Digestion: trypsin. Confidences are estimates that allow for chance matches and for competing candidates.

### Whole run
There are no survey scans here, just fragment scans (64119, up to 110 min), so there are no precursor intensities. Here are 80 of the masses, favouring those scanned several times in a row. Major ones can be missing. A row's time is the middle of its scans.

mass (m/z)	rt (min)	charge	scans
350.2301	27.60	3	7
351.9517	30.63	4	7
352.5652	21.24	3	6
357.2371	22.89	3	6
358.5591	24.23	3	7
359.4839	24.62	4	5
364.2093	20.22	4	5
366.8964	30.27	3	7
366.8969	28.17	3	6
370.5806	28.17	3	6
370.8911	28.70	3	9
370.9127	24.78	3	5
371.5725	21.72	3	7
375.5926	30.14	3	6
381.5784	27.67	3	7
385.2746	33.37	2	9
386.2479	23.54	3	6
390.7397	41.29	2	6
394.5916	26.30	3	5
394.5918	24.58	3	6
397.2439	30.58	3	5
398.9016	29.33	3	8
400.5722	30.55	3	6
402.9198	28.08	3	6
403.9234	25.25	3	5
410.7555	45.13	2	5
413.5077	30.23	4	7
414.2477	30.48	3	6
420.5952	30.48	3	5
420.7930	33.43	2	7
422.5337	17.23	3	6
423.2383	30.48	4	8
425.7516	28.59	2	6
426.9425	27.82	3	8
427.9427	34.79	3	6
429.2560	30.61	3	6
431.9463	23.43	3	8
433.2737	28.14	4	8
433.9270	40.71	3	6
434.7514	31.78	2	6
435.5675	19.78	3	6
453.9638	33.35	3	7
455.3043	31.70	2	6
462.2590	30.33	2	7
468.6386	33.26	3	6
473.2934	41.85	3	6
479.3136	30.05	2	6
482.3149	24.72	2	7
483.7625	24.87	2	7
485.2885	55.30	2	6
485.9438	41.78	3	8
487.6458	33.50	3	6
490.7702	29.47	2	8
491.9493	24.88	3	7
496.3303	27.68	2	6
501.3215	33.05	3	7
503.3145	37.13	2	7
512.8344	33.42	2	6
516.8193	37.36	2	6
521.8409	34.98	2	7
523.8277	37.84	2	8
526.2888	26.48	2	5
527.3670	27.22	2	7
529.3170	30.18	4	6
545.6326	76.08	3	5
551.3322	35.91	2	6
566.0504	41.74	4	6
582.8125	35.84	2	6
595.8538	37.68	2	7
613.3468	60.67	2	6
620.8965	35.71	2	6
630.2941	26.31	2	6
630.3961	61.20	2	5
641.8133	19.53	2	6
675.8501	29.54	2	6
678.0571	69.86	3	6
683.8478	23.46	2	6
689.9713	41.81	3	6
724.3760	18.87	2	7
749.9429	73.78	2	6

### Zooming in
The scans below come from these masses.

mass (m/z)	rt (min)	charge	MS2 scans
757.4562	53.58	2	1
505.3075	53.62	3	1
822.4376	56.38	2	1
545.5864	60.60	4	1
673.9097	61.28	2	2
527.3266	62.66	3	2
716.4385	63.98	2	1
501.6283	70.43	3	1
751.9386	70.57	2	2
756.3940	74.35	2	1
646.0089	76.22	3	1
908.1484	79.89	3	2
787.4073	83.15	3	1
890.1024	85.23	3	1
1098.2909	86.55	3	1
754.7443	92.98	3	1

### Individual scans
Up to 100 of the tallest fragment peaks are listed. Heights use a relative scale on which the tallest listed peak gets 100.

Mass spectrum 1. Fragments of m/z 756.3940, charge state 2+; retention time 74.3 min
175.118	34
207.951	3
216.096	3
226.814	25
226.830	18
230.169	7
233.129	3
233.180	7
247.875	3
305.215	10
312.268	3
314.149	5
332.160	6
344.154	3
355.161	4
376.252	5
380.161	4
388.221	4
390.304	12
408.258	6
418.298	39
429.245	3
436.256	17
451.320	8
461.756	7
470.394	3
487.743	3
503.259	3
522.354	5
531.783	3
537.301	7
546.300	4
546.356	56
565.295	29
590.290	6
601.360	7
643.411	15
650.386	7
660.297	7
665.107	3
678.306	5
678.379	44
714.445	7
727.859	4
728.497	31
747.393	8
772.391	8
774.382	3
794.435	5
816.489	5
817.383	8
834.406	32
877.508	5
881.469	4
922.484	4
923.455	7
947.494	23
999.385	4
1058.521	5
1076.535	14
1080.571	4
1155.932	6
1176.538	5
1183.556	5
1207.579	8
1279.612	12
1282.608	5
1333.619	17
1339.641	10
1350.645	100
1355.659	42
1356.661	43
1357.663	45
What each peak is: y1 175.118, tag ion 305.215, int PFS-H2O 314.149, int PFS 332.160, y3-NH3 344.154, a1 408.258, b1 436.256, y5 503.259, a2 537.301, b2 565.295, y6 590.290, a3 650.386, b3 678.379, p-H2O²⁺ 747.393, y8-NH3 817.383, y8 834.406, y9 947.494, y10-H2O 1058.521, y10 1076.535, b7 1080.571
Top hit: [+304.2071]-MELPFSAAADR
Assignment confidence: 0.99
Other contenders: none in contention

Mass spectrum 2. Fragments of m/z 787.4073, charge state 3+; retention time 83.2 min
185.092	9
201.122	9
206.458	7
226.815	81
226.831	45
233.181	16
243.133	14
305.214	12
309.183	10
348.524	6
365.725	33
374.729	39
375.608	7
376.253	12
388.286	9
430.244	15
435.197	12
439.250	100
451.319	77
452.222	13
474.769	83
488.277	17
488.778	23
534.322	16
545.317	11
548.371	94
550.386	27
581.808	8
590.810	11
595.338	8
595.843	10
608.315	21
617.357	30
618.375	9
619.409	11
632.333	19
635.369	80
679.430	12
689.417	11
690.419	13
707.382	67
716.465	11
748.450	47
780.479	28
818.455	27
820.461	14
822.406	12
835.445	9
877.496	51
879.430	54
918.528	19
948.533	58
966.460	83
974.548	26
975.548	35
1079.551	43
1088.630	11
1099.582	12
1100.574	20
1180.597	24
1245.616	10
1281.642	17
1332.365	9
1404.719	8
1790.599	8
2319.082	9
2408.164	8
What each peak is: tag ion 305.214, b1 376.253, y3-NH3 435.197, y3 452.222, b3 534.322, y11²⁺ 590.810, y5 608.315, b4-H2O 617.357, b4 635.369, y6 707.382, b5 748.450, y7 822.406, b6 877.496, y8 879.430, b7 948.533, y9 966.460, y10 1079.551, y12 1281.642
Top hit: [+304.2071]-ASATIEAMTTLSGDVGVNYR
Assignment confidence: 0.99
Other contenders: none in contention

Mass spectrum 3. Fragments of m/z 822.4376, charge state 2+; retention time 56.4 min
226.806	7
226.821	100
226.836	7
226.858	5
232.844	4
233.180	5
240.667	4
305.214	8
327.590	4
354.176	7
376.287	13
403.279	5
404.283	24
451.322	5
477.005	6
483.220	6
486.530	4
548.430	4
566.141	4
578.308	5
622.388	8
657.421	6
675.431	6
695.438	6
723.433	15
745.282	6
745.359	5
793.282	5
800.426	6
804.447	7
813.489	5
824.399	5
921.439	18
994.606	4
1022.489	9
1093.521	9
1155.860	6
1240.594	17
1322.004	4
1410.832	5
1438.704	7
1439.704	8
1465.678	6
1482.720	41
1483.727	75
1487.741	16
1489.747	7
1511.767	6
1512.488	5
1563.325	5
What each peak is: tag ion 305.214, int PQQ 354.176, a1 376.287, b1 404.283, int PQQE 483.220, b3 622.388, a4 695.438, b4 723.433, y6 824.399, y7 921.439, y8 1022.489, y9 1093.521, y10 1240.594
Top hit: [+304.2071]-VFATPQQEYTR
Assignment confidence: 0.80
Other contenders: other (confidence 0.20)

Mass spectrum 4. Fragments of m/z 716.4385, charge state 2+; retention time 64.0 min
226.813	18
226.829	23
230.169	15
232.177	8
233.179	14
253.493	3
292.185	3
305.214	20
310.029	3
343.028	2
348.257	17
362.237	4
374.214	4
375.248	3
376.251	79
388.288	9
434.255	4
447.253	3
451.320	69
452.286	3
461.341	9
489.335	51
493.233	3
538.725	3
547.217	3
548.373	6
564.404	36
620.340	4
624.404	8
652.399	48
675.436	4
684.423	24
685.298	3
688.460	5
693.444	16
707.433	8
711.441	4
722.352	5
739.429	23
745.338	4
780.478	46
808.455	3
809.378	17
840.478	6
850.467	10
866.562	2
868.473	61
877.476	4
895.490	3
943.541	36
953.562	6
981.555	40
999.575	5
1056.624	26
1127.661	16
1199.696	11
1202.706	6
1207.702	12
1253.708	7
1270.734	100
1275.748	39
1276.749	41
What each peak is: tag ion 305.214, a1 348.257, b1 376.251, y1 451.320, a2 461.341, b2 489.335, y2 564.404, a3 624.404, b3 652.399, y3-H2O 675.436, y3 693.444, p-H2O²⁺ 707.433, a4 711.441, b4 739.429, y4 780.478, a5 840.478, b5-H2O 850.467, b5 868.473, y5 943.541, a6 953.562, b6 981.555, y6 1056.624
Top hit: [+304.2071]-ALYSEIK[+304.2071]
Assignment confidence: 0.99
Other contenders: none in contention

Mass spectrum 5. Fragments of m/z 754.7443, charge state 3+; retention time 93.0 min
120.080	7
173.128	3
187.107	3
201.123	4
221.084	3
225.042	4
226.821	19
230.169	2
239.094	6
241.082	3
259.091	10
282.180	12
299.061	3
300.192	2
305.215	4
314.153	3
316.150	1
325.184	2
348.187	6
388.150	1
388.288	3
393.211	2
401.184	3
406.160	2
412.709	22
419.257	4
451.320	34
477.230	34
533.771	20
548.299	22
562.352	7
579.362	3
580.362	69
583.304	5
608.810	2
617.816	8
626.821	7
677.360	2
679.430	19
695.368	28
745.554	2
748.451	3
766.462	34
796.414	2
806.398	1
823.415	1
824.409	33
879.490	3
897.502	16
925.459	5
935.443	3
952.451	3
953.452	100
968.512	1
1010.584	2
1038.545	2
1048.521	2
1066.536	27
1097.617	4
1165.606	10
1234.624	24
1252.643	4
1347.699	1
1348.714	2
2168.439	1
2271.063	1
What each peak is: F immonium 120.080, int SL-CO 173.128, int VS 187.107, int SL 201.123, int EE-H2O 241.082, int EE 259.091, int LVS-H2O 282.180, int LVS 300.192, tag ion 305.215, int SVE 316.150, int EFE-H2O 388.150, int EFE 406.160, b1 419.257, y1 451.320, b2 548.299, y2-H2O 562.352, y2 580.362, b3-H2O 677.360, y3 679.430, b3 695.368, y4-H2O 748.451, y4 766.462, a4 796.414, b4-H2O 806.398, b4 824.409, y5-H2O 879.490, y5 897.502, a5 925.459, b5-H2O 935.443, b5 953.452, y6 1010.584, a6 1038.545, b6-H2O 1048.521, b6 1066.536, y7 1097.617, b7 1165.606, b8-H2O 1234.624, b8 1252.643, b9-H2O 1347.699, b9-H2O isotope 1348.714
Top hit: [+304.2071]-NEFEELVSLMSVEK[+304.2071]
Assignment confidence: 0.99
Other contenders: none in contention

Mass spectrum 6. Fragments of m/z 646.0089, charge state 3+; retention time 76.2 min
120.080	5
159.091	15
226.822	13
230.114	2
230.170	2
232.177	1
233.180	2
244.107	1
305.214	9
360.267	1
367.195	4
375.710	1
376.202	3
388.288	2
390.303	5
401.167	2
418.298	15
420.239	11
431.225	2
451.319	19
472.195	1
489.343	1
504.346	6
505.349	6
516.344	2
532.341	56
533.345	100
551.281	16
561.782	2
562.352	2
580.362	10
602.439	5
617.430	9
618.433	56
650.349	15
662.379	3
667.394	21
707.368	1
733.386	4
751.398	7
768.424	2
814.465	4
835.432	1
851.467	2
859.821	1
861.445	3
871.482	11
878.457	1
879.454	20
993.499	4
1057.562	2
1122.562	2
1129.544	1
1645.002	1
What each peak is: no ion series assigned
Top hit: unassigned

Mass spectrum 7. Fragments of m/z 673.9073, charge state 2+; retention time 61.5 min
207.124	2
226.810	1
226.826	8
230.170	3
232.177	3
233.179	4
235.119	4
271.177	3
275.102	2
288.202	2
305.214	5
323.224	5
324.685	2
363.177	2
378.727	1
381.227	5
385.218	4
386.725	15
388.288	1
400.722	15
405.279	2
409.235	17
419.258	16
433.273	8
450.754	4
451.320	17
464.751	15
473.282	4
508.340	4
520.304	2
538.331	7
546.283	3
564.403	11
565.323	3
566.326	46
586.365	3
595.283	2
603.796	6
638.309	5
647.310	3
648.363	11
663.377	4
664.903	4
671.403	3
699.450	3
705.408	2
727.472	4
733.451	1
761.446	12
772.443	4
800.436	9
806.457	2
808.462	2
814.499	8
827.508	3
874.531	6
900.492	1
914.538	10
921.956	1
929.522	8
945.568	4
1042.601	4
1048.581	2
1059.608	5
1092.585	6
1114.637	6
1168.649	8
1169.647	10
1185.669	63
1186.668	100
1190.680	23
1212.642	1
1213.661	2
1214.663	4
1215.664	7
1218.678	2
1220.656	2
What each peak is: y2-NH3 271.177, y2 288.202, tag ion 305.214, y3-NH3 385.218, a1 405.279, b1 433.273, y4 473.282, b2 520.304, y5 586.365, b3 648.363, p-H2O²⁺ 664.903, y6 699.450, a4 733.451, b4 761.446, y7 827.508, b5 874.531, y8 914.538, b6 945.568, b7 1059.608
Top hit: [+304.2071]-QSQLLANLR
Assignment confidence: 0.90
Other contenders: none in contention
Another precursor seems to contribute: [+304.2071]-NFPHQYDSYLK[+304.2071] (3+), giving y1 451.320, y2 564.403, b2 566.326, b3 663.377, b4 800.436, y4 814.499, y5 929.522, y6 1092.585

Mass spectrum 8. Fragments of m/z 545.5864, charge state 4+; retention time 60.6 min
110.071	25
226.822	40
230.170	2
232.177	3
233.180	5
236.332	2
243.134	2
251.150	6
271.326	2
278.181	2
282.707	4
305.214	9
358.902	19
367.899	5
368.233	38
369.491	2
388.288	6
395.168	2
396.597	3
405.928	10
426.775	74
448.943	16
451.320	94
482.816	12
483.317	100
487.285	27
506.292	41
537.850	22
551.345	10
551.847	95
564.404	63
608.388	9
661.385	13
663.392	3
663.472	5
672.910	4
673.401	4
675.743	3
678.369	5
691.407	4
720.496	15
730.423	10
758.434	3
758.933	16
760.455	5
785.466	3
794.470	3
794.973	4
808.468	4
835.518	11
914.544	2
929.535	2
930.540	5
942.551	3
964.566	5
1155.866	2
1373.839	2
What each peak is: H immonium 110.071, int LE 243.134, int LH 251.150, y2²⁺ 282.707, tag ion 305.214, b4³⁺ 368.233, b5³⁺ 405.928, b2²⁺ 426.775, b6³⁺ 448.943, y1 451.320, b3²⁺ 483.317, b7³⁺ 487.285, b8³⁺ 506.292, b4²⁺ 551.847, y2 564.404, b5²⁺ 608.388, y3 663.472, b6²⁺ 672.910, y4 720.496, b7²⁺ 730.423, b8²⁺ 758.933, b9²⁺ 808.468, y5 835.518, y6 964.566
Top hit: [+304.2071]-K[+304.2071]DLHLEDGVIK[+304.2071]
Assignment confidence: 0.99
Other contenders: none in contention

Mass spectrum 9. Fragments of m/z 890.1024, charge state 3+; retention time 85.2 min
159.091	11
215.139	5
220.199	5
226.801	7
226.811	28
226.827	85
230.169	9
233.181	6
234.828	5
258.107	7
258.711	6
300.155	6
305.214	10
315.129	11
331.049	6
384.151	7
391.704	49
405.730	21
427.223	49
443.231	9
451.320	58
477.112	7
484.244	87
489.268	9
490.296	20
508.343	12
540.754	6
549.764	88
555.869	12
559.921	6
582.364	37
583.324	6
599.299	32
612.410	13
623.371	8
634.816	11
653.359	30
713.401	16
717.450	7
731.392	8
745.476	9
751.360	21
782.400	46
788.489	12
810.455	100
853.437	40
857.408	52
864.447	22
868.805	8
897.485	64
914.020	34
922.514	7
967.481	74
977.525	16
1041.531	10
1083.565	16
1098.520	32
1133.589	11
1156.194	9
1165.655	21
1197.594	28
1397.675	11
What each peak is: W immonium 159.091, int AEG 258.107, int VAE 300.155, tag ion 305.214, int EAN 315.129, y4²⁺ 405.730, y1 451.320, b3 490.296, y2 582.364, y7-NH3²⁺ 599.299, b4 653.359, y3 713.401, b5 782.400, y4 810.455, b6 853.437, y5 897.485, b7 967.481, y6 1083.565, b8 1098.520, b9 1197.594, b11 1397.675
Top hit: [+304.2071]-GGAYEANMVAEGMWSPMMK[+304.2071]
Assignment confidence: 0.99
Other contenders: none in contention

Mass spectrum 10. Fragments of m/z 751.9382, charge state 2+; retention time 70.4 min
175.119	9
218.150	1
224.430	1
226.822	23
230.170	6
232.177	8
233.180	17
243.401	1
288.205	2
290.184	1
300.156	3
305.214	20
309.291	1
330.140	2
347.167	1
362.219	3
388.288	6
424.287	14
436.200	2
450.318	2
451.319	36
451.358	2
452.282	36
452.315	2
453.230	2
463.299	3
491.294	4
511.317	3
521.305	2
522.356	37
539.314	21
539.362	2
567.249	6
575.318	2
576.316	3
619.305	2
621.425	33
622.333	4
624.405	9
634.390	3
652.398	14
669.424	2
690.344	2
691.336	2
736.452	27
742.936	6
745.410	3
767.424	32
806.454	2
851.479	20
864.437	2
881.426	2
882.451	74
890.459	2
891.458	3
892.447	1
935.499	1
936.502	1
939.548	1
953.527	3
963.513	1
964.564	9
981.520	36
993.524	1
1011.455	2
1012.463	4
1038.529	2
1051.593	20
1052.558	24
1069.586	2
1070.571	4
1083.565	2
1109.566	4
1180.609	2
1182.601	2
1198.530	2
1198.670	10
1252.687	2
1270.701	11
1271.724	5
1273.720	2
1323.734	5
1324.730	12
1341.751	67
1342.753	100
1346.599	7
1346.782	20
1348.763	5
What each peak is: tag ion 305.214, a1 424.287, y1 451.319, b1 452.282, a2 511.317, b2-H2O 521.305, y2 522.356, b2 539.314, y3 621.425, a3 624.405, b3-H2O 634.390, b3 652.398, y4 736.452, p-H2O²⁺ 742.936, b4 767.424, y5 851.479, b5-H2O 864.437, b5 882.451, a6 953.527, b6-H2O 963.513, y6 964.564, b6 981.520, y7 1051.593, b7 1052.558
Top hit: [+304.2071]-FSIDDVAK[+304.2071]
Assignment confidence: 0.99
Other contenders: none in contention

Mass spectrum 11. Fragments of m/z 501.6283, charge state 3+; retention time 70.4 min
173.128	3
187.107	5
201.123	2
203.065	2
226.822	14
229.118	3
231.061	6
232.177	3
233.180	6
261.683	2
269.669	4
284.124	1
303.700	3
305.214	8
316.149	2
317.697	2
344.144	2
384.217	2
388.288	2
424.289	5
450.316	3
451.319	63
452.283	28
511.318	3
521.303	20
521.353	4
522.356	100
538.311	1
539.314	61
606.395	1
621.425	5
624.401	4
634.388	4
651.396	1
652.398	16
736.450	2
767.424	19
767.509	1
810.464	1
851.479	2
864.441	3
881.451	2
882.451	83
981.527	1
The same neutral mass as scan 10, in a different charge state and at about the same time. Shared peaks include that scan's b4, b5, b6, y1, y2, y3, y4 and y5.
What each peak is: int SI-CO 173.128, int SI 201.123, int DD-CO 203.065, int ID 229.118, int DD 231.061, y2²⁺ 261.683, tag ion 305.214, int SID 316.149, int IDD 344.144, a1 424.289, y1 451.319, b1 452.283, a2 511.318, b2-H2O 521.303, y2 522.356, b2 539.314, y3 621.425, a3 624.401, b3-H2O 634.388, b3 652.398, y4 736.450, b4 767.424, y5 851.479, b5-H2O 864.441, b5 882.451, b6 981.527
Top hit: [+304.2071]-FSIDDVAK[+304.2071]
Assignment confidence: 0.99
Other contenders: none in contention

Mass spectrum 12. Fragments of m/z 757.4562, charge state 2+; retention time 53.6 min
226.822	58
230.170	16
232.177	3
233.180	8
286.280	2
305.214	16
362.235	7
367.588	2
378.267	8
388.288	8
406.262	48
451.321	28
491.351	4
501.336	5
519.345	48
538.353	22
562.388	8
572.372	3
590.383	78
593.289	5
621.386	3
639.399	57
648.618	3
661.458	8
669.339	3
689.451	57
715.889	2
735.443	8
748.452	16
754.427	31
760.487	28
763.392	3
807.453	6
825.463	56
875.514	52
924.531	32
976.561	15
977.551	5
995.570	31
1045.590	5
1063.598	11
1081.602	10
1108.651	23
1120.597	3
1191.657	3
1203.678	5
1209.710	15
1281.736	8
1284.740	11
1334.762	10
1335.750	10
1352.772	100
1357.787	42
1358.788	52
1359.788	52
What each peak is: tag ion 305.214, a1 378.267, b1 406.262, y1 451.321, a2 491.351, b2-H2O 501.336, b2 519.345, y2 538.353, a3 562.388, b3-H2O 572.372, b3 590.383, y3-H2O 621.386, y3 639.399, a4 661.458, b4 689.451, p-H2O²⁺ 748.452, y4 754.427, b5 760.487, y5-H2O 807.453, y5 825.463, b6 875.514, y6 924.531, b7 976.561, y7-H2O 977.551, y7 995.570, b8-H2O 1045.590, b8 1063.598, y8 1108.651
Top hit: [+304.2071]-TLAVADTSK[+304.2071]
Assignment confidence: 0.99
Other contenders: none in contention

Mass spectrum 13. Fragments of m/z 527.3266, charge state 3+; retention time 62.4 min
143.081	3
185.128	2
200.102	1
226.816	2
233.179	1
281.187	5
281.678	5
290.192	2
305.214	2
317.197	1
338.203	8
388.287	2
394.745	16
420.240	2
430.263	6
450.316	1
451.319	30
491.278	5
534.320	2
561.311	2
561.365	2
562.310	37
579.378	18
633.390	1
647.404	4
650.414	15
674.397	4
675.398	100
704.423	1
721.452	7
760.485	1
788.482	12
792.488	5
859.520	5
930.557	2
What each peak is: int AA 143.081, int AL 185.128, int AQ 200.102, y2-NH3²⁺ 281.678, y2²⁺ 290.192, tag ion 305.214, y3-NH3²⁺ 317.197, b1 420.240, y1 451.319, b2 491.278, a3 534.320, y2-H2O 561.365, b3 562.310, y2 579.378, y3-NH3 633.390, a4 647.404, y3 650.414, b4 675.398, y4-NH3 704.423, y4 721.452, a5 760.485, b5 788.482, y5 792.488, b6 859.520, b7 930.557
Top hit: [+304.2071]-DAALIAAAQK[+304.2071]
Assignment confidence: 0.99
Other contenders: none in contention

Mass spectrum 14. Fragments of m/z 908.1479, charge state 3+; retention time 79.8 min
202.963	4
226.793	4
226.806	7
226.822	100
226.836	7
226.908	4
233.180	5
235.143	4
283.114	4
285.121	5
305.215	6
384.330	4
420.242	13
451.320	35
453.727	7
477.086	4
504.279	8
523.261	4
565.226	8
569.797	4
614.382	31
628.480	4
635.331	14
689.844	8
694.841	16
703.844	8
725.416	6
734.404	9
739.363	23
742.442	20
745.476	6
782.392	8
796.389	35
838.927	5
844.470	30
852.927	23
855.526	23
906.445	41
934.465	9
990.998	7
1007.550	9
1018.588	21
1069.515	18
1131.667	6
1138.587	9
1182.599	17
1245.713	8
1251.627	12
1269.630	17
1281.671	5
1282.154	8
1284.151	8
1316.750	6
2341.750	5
What each peak is: tag ion 305.215, b1 420.242, y1 451.320, int NLYL 504.279, y2 614.382, b3 635.331, b10-H2O²⁺ 694.841, b10²⁺ 703.844, y3-NH3 725.416, b4 734.404, b11²⁺ 739.363, y3 742.442, b12²⁺ 796.389, b13²⁺ 852.927, y4 855.526, b6 906.445, b14²⁺ 934.465, b15²⁺ 990.998, y5 1018.588, b7 1069.515, y6 1131.667, b8 1182.599, y7 1245.713, b9-H2O 1251.627, b9 1269.630, y8 1316.750
Top hit: [+304.2071]-DSQVGDYLSHANLYLQYK[+304.2071]
Assignment confidence: 0.99
Other contenders: none in contention

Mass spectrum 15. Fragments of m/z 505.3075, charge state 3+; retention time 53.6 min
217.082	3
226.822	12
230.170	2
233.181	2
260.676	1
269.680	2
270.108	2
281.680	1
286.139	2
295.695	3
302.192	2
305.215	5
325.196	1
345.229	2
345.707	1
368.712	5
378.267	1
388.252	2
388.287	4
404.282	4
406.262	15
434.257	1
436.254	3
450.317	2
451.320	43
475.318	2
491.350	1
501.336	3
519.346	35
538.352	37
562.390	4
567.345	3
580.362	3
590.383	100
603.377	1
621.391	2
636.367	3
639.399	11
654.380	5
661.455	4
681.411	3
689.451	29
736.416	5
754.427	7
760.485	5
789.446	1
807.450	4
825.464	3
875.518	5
The same neutral mass as scan 12, in a different charge state and at about the same time. The peaks in common include that scan's b4, b5, b6, y1, y2, y3, y4 and y5.
What each peak is: int DT 217.082, y2-H2O²⁺ 260.676, y2²⁺ 269.680, int VAD 286.139, tag ion 305.215, y4-H2O²⁺ 368.712, a1 378.267, b1 406.262, y1 451.320, a2 491.350, b2-H2O 501.336, b2 519.346, y2 538.352, a3 562.390, b3 590.383, y3-H2O 621.391, y3 639.399, a4 661.455, b4 689.451, y4-H2O 736.416, y4 754.427, b5 760.485, y5-H2O 807.450, y5 825.464, b6 875.518
Top hit: [+304.2071]-TLAVADTSK[+304.2071]
Assignment confidence: 0.99
Other contenders: none in contention

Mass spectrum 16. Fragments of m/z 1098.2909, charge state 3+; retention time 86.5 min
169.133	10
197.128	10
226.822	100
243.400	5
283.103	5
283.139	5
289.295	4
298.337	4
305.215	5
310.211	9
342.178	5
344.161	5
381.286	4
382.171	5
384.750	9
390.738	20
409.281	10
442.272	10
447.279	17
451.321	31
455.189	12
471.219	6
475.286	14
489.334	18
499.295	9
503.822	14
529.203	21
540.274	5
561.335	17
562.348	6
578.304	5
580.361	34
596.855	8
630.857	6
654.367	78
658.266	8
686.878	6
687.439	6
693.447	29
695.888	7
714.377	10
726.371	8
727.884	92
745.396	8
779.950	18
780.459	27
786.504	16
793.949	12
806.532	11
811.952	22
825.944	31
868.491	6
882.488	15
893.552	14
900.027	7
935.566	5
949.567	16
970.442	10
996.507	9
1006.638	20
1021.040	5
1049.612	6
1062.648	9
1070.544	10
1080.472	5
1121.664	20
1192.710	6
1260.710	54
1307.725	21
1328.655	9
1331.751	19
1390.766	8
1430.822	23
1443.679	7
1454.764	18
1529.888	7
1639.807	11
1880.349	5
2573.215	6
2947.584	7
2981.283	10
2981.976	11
What each peak is: int PV-CO 169.133, int PV 197.128, int APN 283.139, tag ion 305.215, int PVI 310.211, b5²⁺ 390.738, int PVIV 409.281, b1 442.272, b6²⁺ 447.279, y1 451.321, int PNNE 455.189, int NNEL 471.219, b2 499.295, b7²⁺ 503.822, b8²⁺ 561.335, y2-H2O 562.348, y2 580.361, b9²⁺ 596.855, y8²⁺ 630.857, b10²⁺ 654.367, y3 693.447, b11²⁺ 727.884, y4 806.532, b13²⁺ 825.944, b14²⁺ 882.488, b6 893.552, y5 935.566, b7 1006.638, y6 1049.612, b8 1121.664, b9 1192.710, y8 1260.710, b10 1307.725, y9 1331.751, b11-CH4SO 1390.766, y10 1430.822, b11 1454.764, y11 1529.888
Top hit: [+304.2071]-HGPLALIDADM[+15.9949]PVIVVAPNNELLEK[+304.2071]
Assignment confidence: 0.99
Other contenders: none in contention

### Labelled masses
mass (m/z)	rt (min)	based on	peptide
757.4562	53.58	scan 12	[+304.2071]-TLAVADTSK[+304.2071]
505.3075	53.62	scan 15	[+304.2071]-TLAVADTSK[+304.2071]
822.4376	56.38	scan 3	[+304.2071]-VFATPQQEYTR (uncertain)
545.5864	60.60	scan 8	[+304.2071]-K[+304.2071]DLHLEDGVIK[+304.2071]
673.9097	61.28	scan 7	[+304.2071]-QSQLLANLR
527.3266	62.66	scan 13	[+304.2071]-DAALIAAAQK[+304.2071]
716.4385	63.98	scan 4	[+304.2071]-ALYSEIK[+304.2071]
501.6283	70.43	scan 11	[+304.2071]-FSIDDVAK[+304.2071]
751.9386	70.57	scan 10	[+304.2071]-FSIDDVAK[+304.2071]
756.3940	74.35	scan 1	[+304.2071]-MELPFSAAADR
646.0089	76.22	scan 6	unassigned
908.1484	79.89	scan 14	[+304.2071]-DSQVGDYLSHANLYLQYK[+304.2071]
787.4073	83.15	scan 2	[+304.2071]-ASATIEAMTTLSGDVGVNYR
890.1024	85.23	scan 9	[+304.2071]-GGAYEANMVAEGMWSPMMK[+304.2071]
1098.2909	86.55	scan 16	[+304.2071]-HGPLALIDADM[+15.9949]PVIVVAPNNELLEK[+304.2071]
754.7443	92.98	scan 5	[+304.2071]-NEFEELVSLMSVEK[+304.2071]